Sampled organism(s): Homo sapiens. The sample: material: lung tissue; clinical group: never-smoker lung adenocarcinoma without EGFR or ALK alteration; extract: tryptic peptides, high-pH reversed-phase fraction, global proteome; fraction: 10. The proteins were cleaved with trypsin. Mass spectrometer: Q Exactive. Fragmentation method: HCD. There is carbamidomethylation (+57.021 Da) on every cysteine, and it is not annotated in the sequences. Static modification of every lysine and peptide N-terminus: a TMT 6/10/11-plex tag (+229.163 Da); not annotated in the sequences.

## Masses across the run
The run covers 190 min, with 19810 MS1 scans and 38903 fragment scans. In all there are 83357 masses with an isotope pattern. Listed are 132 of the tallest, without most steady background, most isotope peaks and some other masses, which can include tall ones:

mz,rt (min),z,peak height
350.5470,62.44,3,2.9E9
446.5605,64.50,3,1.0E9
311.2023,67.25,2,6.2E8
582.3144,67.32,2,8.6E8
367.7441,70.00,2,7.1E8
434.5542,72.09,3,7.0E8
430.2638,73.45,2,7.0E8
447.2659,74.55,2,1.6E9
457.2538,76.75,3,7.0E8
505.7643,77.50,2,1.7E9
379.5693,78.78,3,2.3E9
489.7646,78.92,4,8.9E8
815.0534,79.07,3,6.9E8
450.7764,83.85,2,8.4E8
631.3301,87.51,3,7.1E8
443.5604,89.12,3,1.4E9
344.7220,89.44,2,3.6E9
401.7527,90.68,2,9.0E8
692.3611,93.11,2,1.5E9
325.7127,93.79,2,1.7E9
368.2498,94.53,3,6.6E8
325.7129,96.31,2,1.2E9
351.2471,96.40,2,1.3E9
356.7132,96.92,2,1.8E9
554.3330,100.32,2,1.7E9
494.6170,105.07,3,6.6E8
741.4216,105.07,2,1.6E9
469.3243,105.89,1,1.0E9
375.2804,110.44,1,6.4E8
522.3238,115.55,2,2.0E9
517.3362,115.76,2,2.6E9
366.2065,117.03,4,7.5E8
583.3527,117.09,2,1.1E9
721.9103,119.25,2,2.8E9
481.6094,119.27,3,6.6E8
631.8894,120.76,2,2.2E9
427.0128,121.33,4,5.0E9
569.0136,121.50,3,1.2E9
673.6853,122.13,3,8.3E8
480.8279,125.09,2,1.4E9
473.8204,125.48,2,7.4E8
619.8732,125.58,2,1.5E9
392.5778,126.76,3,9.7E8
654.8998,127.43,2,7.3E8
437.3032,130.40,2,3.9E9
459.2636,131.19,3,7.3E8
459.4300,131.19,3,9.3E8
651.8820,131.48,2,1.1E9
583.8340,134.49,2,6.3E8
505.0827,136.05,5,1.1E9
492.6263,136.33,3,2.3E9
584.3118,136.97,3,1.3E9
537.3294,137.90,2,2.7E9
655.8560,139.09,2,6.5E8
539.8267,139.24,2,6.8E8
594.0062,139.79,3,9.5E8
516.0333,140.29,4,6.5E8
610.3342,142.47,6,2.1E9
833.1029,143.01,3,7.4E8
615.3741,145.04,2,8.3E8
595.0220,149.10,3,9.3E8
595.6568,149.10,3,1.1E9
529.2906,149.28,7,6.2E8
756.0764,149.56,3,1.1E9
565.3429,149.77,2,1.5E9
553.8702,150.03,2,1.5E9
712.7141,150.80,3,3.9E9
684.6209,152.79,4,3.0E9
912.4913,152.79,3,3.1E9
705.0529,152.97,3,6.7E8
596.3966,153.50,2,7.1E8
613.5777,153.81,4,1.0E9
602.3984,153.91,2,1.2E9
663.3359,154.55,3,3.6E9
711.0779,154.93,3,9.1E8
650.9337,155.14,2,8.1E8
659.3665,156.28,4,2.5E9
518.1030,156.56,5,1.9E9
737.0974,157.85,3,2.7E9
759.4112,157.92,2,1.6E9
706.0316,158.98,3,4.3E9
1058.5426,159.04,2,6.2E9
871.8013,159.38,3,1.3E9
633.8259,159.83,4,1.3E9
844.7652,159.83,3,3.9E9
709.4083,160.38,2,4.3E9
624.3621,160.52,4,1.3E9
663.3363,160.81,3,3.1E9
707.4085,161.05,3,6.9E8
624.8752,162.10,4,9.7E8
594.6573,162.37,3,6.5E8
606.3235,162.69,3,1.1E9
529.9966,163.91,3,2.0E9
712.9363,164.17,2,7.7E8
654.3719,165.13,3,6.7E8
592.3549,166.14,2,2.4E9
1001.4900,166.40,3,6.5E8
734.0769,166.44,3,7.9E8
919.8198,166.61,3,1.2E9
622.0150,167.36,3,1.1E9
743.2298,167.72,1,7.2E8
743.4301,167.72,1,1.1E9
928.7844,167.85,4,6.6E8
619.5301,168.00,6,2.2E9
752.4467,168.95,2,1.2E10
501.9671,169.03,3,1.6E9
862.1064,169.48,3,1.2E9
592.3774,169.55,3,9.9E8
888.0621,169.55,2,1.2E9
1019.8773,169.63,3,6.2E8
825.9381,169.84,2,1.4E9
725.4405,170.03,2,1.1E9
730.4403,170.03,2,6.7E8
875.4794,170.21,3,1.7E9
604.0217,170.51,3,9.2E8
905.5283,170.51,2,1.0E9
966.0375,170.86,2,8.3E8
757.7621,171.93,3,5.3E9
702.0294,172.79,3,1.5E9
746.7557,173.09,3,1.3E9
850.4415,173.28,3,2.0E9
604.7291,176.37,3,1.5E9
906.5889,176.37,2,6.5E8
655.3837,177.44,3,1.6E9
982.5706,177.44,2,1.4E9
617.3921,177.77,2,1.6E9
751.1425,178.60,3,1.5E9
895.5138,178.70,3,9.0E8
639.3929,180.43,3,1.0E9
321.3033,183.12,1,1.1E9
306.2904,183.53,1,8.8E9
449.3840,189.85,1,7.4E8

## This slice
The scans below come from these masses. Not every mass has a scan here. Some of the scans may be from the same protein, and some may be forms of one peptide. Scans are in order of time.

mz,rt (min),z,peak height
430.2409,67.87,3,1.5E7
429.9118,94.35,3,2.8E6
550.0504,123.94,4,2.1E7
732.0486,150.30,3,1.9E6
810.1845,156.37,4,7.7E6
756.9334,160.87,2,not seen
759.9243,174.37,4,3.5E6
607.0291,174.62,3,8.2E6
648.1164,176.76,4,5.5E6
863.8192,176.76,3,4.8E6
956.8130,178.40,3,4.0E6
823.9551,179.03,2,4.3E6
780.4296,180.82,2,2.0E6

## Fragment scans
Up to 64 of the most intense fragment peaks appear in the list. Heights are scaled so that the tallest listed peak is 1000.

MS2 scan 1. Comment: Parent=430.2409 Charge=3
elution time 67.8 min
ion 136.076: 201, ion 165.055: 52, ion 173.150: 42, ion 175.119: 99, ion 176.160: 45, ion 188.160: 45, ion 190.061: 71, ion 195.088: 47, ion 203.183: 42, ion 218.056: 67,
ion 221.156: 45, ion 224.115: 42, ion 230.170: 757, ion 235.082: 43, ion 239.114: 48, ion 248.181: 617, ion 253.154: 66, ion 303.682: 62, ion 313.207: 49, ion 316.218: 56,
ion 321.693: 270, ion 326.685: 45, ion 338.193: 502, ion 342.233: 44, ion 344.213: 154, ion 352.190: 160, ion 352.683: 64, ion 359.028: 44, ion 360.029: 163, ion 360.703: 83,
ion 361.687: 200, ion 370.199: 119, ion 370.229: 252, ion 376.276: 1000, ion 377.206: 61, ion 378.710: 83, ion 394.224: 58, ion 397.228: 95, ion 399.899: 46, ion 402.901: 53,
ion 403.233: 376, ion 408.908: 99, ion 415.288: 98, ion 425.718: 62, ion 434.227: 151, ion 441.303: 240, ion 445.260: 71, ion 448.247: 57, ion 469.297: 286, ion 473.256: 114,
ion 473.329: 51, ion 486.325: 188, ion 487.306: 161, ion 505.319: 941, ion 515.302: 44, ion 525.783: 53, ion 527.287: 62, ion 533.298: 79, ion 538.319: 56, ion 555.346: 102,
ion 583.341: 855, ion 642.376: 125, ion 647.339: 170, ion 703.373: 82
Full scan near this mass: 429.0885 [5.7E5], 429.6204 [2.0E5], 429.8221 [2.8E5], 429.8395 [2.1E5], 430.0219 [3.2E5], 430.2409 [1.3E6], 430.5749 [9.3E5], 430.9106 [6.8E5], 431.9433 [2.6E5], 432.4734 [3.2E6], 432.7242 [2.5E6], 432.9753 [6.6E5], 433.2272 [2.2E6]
Peptide: M(ox)GVNHEK - 99%
Peak identities: 376.276 y1 | 505.319 y2 | 583.341 b4-CH4SO | 230.170 intact tag | 469.297 b3-CH4SO | 321.693 y3++ | 370.229 b2-CH4SO | 647.339 b4 | 487.306 y2-H2O | 434.227 b2 | 642.376 y3 | 370.199 y4-NH3++ | 408.908 precursor-CH4SO+++ | 378.710 y4++ | 533.298 b3 | 377.206 b1 | 448.247 y6-NH3++

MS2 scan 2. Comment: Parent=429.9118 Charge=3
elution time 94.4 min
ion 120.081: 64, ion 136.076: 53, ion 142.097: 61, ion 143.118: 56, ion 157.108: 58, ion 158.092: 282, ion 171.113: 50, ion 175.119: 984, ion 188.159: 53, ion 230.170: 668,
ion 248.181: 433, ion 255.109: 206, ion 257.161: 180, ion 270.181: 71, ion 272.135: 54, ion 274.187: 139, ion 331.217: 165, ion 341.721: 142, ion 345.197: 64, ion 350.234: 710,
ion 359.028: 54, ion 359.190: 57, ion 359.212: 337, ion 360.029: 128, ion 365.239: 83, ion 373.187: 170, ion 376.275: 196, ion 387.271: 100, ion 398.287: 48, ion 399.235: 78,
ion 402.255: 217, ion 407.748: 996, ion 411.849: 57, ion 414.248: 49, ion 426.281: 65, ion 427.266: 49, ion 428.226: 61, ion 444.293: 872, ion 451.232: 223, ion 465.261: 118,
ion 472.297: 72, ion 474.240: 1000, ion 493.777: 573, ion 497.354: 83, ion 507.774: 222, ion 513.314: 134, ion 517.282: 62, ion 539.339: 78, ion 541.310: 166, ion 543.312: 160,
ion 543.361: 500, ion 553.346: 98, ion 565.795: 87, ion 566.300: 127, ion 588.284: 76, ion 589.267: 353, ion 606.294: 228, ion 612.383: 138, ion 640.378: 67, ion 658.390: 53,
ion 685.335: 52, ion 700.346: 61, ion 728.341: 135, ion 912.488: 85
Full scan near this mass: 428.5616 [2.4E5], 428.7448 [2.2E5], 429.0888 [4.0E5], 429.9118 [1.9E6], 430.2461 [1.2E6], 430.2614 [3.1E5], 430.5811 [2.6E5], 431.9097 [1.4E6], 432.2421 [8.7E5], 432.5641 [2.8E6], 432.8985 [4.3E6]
Peptide: EDDRVGLVR - 99%
Peak identities: 474.240 b2 | 407.748 y7++ | 175.119 y1 | 444.293 y4 | 350.234 y6++ | 230.170 intact tag | 543.361 y5 | 589.267 b3 | 359.212 b1 | 158.092 y1-NH3 | 451.232 b6++ | 507.774 b7++ | 257.161 y2-NH3 | 373.187 b4++ | 331.217 a1 | 341.721 y6-NH3++ | 274.187 y2 | 728.341 b4-NH3 | 465.261 y8++ | 387.271 y3 | 912.488 y8-NH3 | 399.235 y7-NH3++ | 270.181 VGL internal | 426.281 y4-H2O | 428.226 DRVG internal | 157.108 y1-H2O | 143.118 GL-CO internal | 272.135 DR internal | 171.113 GL internal | 427.266 y4-NH3

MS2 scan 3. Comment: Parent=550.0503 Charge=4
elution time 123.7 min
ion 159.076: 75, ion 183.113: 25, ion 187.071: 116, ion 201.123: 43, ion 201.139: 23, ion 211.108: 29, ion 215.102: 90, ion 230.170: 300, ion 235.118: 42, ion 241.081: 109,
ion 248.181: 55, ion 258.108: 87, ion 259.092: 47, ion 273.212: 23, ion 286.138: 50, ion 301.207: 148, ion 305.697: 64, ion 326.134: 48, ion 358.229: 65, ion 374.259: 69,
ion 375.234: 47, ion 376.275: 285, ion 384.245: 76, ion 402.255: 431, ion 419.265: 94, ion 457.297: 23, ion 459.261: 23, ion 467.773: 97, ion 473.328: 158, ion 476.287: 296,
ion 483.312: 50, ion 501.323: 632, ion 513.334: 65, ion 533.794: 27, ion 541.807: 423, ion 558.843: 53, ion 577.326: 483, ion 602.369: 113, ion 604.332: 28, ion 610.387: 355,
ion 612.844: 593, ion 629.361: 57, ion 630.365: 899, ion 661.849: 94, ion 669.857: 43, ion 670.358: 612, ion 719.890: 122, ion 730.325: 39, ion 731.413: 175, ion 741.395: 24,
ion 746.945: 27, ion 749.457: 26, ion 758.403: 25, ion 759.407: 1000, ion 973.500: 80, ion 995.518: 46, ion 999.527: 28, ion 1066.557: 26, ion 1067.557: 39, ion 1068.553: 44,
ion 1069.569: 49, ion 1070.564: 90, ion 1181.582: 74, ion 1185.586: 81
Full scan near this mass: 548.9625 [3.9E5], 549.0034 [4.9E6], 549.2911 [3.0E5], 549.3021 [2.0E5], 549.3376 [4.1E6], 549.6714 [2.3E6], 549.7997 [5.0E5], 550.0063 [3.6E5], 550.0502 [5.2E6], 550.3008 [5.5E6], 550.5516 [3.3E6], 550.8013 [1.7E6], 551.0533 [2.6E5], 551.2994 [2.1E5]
Peptide: ATVEEVDAAMNARPHK - 99%
Peak identities: 759.407 b5 | 630.365 b4 | 501.323 b3 | 670.358 y10++ | 612.844 y9++ | 577.326 y8++ | 402.255 b2 | 541.807 y7++ | 610.387 y3 | 230.170 intact tag | 476.287 y6++ | 376.275 y1 | 731.413 a5 | 473.328 a3 | 301.207 b1 | 719.890 y11++ | 187.071 DA internal | 602.369 a4 | 241.081 EE-H2O internal | 467.773 y6-NH3++ | 419.265 y5++ | 661.849 y10-NH3++ | 215.102 VD internal | 258.108 DAA internal | 973.500 b7 | 384.245 b2-H2O | 159.076 DA-CO internal | 374.259 a2 | 513.334 y2 | 305.697 y3++ | 286.138 VDA internal | 483.312 b3-H2O | 259.092 EE internal | 375.234 y4-NH3++ | 201.123 TV internal | 235.118 PH internal | 604.332 y9-NH3++ | 749.457 y4-NH3 | 183.113 TV-H2O internal | 741.395 b5-H2O | 273.212 a1

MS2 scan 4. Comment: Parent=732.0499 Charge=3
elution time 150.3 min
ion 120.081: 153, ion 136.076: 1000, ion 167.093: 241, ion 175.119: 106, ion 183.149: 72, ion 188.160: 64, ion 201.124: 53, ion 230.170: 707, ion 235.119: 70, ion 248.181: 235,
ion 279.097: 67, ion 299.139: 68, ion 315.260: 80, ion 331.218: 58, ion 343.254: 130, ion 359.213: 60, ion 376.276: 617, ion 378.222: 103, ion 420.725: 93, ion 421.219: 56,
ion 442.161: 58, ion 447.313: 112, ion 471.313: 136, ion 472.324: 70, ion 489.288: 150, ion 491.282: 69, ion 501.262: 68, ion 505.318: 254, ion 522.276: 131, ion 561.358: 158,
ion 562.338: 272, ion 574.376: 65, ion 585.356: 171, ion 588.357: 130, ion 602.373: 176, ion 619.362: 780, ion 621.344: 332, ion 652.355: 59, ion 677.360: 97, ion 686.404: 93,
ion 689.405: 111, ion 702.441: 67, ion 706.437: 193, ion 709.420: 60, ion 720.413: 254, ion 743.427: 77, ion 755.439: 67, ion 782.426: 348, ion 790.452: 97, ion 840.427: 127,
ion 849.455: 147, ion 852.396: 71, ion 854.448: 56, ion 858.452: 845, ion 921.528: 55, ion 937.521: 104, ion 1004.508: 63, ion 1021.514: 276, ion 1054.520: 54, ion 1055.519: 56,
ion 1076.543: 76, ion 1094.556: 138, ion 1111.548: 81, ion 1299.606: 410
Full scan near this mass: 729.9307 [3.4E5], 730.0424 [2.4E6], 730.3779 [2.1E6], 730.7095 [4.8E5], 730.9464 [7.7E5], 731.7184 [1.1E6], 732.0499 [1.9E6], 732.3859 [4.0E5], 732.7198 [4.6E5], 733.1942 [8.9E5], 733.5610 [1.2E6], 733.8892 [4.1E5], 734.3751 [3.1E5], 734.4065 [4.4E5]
Peptide: EYVVESTGVFTTM(ox)EK - 99%
Peak identities: 136.076 Imm-Y | 230.170 intact tag | 376.276 y1 | 621.344 b3 | 505.318 y2 | 720.413 b4 | 120.081 Imm-F | 849.455 b5 | 1094.556 b8 | 522.276 b2 | 588.357 y3-CH4SO | 689.405 y4-CH4SO | 937.521 y6-CH4SO | 790.452 y5-CH4SO | 1076.543 b8-H2O | 501.262 y6++ | 359.213 b1 | 652.355 y3 | 331.218 a1 | 854.448 y5

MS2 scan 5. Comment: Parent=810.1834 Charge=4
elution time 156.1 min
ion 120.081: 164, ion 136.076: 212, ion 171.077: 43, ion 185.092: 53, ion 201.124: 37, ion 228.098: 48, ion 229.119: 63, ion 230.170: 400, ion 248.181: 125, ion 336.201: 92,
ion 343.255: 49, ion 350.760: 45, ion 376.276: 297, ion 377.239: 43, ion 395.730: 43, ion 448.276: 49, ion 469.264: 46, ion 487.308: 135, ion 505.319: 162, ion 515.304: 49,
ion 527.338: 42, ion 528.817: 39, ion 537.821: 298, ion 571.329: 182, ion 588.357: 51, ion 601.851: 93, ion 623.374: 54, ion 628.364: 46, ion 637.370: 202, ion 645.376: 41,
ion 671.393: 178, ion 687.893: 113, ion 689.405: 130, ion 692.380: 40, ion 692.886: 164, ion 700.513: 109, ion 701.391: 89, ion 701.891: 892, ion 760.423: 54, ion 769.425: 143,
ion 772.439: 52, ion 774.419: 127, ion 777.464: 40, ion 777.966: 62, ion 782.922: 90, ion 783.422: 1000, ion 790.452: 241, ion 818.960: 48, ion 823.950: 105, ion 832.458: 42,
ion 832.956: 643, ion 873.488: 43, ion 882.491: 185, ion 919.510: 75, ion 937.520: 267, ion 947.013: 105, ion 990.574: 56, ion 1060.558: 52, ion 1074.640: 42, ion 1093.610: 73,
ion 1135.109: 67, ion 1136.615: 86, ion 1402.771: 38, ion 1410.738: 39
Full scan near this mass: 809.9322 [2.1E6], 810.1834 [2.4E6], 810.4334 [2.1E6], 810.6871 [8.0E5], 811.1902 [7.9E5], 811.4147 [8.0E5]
Peptide: IKW(ox)GDAGAEYVVESTGVFTTM(ox)EK - 40%
Peak identities: 783.422 b10++ | 701.891 b9++ | 832.956 b11++ | 230.170 intact tag | 537.821 b5++ | 376.276 y1 | 937.520 y6-CH4SO | 790.452 y5-CH4SO | 136.076 Imm-Y | 637.370 b8++ | 882.491 b12++ | 120.081 Imm-F | 692.886 b9-H2O++ | 505.319 y2 | 487.308 y2-H2O | 689.405 y4-CH4SO | 774.419 b10-H2O++ | 700.513 b2 | 823.950 b11-H2O++ | 947.013 b13++ | 601.851 b7++ | 1093.610 y8-CH4SO | 229.119 VE internal | 1060.558 b16-H2O++ | 588.357 y3-CH4SO | 343.255 b1 | 628.364 b8-H2O++ | 350.760 b2++ | 873.488 b12-H2O++ | 1074.640 b5 | 528.817 b5-H2O++ | 1410.738 y11-CH4SO | 1402.771 b9 | 201.124 VE-CO internal

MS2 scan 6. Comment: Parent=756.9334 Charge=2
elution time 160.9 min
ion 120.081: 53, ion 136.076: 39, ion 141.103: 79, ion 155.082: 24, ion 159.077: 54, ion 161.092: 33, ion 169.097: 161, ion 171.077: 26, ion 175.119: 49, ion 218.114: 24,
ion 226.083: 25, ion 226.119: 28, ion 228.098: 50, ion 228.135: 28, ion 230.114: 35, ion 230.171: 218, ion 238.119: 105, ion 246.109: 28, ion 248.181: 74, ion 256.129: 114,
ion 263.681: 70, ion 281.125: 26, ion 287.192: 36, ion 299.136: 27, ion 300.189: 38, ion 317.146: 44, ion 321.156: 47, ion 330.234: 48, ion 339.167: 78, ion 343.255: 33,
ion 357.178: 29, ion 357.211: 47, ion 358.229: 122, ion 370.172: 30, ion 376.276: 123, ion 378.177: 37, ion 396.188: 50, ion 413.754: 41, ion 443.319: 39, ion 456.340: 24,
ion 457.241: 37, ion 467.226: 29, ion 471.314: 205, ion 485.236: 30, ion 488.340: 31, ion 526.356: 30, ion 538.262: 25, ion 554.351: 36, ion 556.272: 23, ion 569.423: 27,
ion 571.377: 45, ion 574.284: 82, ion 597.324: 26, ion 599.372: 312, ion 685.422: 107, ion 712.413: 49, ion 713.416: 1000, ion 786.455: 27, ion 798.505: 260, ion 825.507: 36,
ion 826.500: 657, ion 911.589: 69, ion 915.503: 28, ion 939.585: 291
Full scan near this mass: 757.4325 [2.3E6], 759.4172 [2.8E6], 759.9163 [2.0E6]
Peptide: GALQNIIPASTGAA - 99%
Peak identities: 713.416 b5 | 826.500 b6 | 599.372 b4 | 939.585 b7 | 798.505 a6 | 230.171 intact tag | 471.314 b3 | 169.097 PA internal | 358.229 b2 | 256.129 PAS internal | 685.422 a5 | 238.119 PAS-H2O internal | 574.284 y7 | 141.103 PA-CO internal | 911.589 a7 | 159.077 AS internal | 228.098 STG-H2O internal | 330.234 a2 | 571.377 a4 | 317.146 ASTG internal | 443.319 a3 | 287.192 b1 | 230.114 TGA internal | 161.092 y2 | 485.236 PASTGA internal | 357.178 PAST internal | 228.135 NI internal | 246.109 STG internal | 218.114 y3 | 556.272 y7-H2O

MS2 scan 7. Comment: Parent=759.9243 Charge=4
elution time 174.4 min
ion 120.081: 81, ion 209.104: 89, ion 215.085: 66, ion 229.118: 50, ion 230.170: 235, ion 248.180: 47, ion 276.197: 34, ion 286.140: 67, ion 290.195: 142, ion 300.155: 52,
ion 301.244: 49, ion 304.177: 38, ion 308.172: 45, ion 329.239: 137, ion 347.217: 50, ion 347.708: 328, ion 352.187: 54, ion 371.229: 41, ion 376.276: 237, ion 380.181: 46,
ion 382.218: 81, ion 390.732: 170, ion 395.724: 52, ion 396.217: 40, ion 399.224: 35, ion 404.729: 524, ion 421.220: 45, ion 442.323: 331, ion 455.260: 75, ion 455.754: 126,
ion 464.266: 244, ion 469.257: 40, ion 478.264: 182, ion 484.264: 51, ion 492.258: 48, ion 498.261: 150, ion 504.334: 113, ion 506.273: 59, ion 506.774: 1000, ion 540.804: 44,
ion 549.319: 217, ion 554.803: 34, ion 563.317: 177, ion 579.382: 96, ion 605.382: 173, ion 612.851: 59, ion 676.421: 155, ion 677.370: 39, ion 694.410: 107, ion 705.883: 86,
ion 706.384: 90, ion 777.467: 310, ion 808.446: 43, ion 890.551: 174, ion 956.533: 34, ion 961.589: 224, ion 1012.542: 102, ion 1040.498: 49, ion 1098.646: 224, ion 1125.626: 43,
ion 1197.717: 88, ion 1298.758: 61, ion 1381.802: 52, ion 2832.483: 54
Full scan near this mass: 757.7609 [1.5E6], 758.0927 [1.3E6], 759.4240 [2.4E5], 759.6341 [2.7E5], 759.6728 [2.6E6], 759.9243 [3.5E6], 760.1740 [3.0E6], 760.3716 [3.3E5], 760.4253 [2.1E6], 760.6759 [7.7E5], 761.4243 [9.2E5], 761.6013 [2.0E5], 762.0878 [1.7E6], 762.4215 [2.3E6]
Peptide: unknown

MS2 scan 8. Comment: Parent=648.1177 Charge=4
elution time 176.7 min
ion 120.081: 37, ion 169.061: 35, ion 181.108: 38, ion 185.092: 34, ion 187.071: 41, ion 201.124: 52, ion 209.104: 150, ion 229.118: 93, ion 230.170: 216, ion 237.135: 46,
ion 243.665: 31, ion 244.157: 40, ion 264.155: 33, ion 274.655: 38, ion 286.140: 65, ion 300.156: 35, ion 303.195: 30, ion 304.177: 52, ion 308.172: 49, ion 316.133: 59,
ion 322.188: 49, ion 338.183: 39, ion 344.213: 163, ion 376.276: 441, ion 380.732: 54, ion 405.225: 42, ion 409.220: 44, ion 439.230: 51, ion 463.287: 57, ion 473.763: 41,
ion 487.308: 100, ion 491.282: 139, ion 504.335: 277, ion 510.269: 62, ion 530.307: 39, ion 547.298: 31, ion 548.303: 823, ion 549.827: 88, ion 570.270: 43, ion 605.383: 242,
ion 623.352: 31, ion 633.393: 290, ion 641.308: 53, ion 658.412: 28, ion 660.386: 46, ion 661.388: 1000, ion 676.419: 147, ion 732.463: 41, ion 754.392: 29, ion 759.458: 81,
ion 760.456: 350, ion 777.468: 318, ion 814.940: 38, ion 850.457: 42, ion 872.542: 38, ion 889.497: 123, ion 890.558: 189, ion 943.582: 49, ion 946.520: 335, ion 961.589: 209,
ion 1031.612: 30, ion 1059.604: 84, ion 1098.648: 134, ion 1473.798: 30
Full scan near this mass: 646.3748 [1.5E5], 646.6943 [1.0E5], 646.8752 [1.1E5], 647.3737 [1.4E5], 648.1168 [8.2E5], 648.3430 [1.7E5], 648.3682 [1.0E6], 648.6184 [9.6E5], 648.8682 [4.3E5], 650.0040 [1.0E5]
Peptide: NFGIVEGLMTTVHAITATQK - 99%
Peak identities: 661.388 b4 | 548.303 b3 | 376.276 y1 | 760.456 b5 | 946.520 b7 | 777.468 y5 | 633.393 a4 | 504.335 y2 | 605.383 y3 | 230.170 intact tag | 961.589 y7 | 890.558 y6 | 344.213 b1 | 209.104 HA internal | 676.419 y4 | 491.282 b2 | 1098.648 y8 | 889.497 b6 | 487.308 y2-NH3 | 229.118 VE internal | 549.827 y8++ | 1059.604 b8 | 759.458 y5-H2O | 286.140 VEG internal | 463.287 a2 | 201.124 TV internal | 439.230 TTVH internal | 308.172 VHA internal | 322.188 HAI internal | 943.582 y7-H2O | 237.135 VH internal | 409.220 TVHA internal | 850.457 b14++ | 732.463 a5 | 187.071 EG internal | 244.157 y2-NH3++ | 338.183 TVH internal | 181.108 HA-CO internal | 814.940 b13++ | 872.542 y6-H2O | 120.081 Imm-F | 169.061 EG-H2O internal | 300.156 EGL internal | 303.195 y3++ | 1473.798 b12-H2O | 1031.612 a8 | 658.412 y4-H2O

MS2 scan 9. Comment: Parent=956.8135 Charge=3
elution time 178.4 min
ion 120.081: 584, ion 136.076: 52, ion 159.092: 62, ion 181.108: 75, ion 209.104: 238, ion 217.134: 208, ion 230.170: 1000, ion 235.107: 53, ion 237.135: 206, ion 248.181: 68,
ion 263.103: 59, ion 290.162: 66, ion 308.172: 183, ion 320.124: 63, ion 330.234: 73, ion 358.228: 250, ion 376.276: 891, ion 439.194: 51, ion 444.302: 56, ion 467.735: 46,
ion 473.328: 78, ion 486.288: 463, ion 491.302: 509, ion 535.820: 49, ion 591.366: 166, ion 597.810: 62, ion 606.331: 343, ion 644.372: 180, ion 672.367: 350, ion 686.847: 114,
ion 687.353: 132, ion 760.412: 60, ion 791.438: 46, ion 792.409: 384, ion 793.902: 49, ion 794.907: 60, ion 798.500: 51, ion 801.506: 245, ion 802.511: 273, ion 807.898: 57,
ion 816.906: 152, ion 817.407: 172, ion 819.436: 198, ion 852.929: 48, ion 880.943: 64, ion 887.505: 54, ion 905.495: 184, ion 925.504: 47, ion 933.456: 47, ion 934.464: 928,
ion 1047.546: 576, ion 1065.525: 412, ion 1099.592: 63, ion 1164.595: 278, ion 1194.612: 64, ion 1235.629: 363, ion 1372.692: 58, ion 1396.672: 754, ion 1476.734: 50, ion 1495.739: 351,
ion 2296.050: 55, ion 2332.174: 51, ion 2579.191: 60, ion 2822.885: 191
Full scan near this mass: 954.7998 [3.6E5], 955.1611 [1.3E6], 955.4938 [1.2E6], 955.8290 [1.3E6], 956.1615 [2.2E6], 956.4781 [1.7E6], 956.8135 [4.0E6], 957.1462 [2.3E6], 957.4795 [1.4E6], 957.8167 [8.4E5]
Peptide: QQWFDLFSDVHAVCLWDDK selected as M+1 - 99%
Peak identities: 230.170 intact tag | 934.464 b5 | 376.276 y1 | 1396.672 b9 | 120.081 Imm-F | 1047.546 b6 | 491.302 y2 | 486.288 b2 | 1065.525 y6 | 792.409 y4 | 1235.629 y8 | 1495.739 b10 | 672.367 b3 | 606.331 y3 | 1164.595 y7 | 358.228 b1 | 209.104 HA internal | 237.135 VH internal | 819.436 b4 | 905.495 y5 | 308.172 VHA internal | 644.372 a3 | 817.407 b11++ M+1 | 816.906 b11++ | 687.353 y9++ M+1 | 686.847 y9++ | 181.108 HA-CO internal | 330.234 a1 | 1194.612 b7 | 159.092 Imm-W | 263.103 FD internal | 1372.692 y9 | 807.898 b11-H2O++ | 235.107 FS internal | 439.194 SDVH internal | 793.902 y11++ | 791.438 a4

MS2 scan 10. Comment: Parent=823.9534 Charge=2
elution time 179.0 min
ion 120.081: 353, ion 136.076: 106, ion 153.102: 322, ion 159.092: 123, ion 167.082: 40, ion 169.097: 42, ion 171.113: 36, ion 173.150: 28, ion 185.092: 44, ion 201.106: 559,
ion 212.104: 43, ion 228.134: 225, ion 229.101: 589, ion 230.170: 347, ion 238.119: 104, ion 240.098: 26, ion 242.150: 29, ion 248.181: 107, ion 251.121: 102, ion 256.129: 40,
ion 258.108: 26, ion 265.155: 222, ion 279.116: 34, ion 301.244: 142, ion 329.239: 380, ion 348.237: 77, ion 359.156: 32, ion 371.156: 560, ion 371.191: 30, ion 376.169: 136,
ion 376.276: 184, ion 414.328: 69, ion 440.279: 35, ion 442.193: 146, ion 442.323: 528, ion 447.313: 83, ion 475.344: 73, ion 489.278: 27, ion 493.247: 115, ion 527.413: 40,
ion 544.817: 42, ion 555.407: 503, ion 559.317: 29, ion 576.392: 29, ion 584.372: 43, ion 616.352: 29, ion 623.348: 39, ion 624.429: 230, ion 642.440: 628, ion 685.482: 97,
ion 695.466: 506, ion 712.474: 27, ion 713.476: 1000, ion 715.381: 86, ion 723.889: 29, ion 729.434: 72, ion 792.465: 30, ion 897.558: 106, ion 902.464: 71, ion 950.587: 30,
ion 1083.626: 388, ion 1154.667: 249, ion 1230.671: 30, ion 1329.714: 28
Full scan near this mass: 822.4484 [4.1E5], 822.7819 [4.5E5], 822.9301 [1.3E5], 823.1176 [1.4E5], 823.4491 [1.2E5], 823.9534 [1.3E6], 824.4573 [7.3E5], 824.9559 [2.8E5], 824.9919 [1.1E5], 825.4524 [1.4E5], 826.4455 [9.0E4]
Peptide: VIISAPSADAPMFV - 99%
Peak identities: 713.476 b5 | 642.440 b4 | 229.101 PM internal | 371.156 PSAD internal | 201.106 PM-CO internal | 442.323 b2 | 695.466 b5-H2O | 555.407 b3 | 1083.626 b9 | 329.239 b1 | 120.081 Imm-F | 230.170 intact tag | 1154.667 b10 | 624.429 b4-H2O | 265.155 y2 | 442.193 PSADA internal | 301.244 a1 | 376.169 PMF internal | 493.247 y4 | 897.558 b7 | 238.119 SAP-H2O internal | 251.121 MF-CO internal | 685.482 a5 | 414.328 a2 | 185.092 PS internal | 169.097 AP internal | 527.413 a3 | 167.082 PS-H2O internal | 256.129 SAP internal | 279.116 MF internal | 950.587 b8-H2O | 258.108 ADA internal

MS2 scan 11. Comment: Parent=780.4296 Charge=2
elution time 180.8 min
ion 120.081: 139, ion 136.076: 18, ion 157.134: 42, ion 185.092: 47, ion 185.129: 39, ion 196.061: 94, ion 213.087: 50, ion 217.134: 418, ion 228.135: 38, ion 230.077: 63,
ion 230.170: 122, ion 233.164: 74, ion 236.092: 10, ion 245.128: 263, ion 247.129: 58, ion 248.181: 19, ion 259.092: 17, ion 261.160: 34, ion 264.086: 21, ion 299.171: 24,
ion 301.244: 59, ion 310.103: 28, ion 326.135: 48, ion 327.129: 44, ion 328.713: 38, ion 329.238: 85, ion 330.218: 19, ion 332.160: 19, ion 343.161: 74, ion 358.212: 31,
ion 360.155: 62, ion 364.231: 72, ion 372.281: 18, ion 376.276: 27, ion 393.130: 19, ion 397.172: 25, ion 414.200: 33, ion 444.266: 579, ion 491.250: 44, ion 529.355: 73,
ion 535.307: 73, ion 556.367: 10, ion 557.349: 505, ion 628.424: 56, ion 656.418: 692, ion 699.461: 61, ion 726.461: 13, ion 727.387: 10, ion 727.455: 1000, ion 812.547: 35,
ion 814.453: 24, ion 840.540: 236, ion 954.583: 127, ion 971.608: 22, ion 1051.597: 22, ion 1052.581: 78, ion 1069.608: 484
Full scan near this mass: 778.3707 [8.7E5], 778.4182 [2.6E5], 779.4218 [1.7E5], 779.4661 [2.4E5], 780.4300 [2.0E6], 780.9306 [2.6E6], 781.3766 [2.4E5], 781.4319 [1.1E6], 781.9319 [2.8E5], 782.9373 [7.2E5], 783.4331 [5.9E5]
Peptide: VDIVAINDPFID - 99%
Peak identities: 727.455 b5 | 656.418 b4 | 444.266 b2 | 557.349 b3 | 1069.608 b8 | 217.134 PF-CO internal | 245.128 PF internal | 840.540 b6 | 120.081 Imm-F | 954.583 b7 | 230.170 intact tag | 329.238 b1 | 1052.581 b8-NH3 | 233.164 FI-CO internal | 343.161 IND internal | 529.355 a3 | 230.077 ND internal | 360.155 DPF internal | 699.461 a5 | 301.244 a1 | 247.129 y2 | 628.424 a4 | 213.087 DP internal | 185.092 DP-CO internal | 491.250 y4 | 327.129 NDP internal | 157.134 AI-CO internal | 185.129 AI internal | 228.135 IN internal | 812.547 a6 | 261.160 FI internal | 414.200 AIND internal | 358.212 PFI internal | 299.171 AIN internal | 1051.597 b8-H2O

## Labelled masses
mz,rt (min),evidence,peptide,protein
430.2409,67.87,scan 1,M(ox)GVNHEK,GAPDH
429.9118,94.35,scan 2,EDDRVGLVR,IGF2R
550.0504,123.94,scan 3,ATVEEVDAAMNARPHK,HNRNPA1 (or a close relative)
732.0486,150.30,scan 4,EYVVESTGVFTTM(ox)EK,GAPDH
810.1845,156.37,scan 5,IKW(ox)GDAGAEYVVESTGVFTTM(ox)EK (only a guess),"GAPDH, if the peptide is right"
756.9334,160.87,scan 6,GALQNIIPASTGAA,GAPDH
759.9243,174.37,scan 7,unassigned,-
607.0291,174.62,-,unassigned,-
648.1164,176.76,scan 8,NFGIVEGLMTTVHAITATQK,GAPDH
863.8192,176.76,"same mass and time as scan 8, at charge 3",NFGIVEGLMTTVHAITATQK,GAPDH
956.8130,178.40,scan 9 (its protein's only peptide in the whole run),QQWFDLFSDVHAVCLWDDK selected as M+1,CUL5 (rests on one peptide)
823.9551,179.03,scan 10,VIISAPSADAPMFV,GAPDH
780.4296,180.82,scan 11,VDIVAINDPFID,GAPDH

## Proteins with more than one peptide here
- Scans 1, 4, 6, 8, 10 and 11: 6 peptides of Glyceraldehyde-3-phosphate dehydrogenase (GAPDH, P04406). These scans cover residues 28-39, 93-107, 119-139, 167-186 and 201-214 of its 335 residues. Scan 5 may belong here too.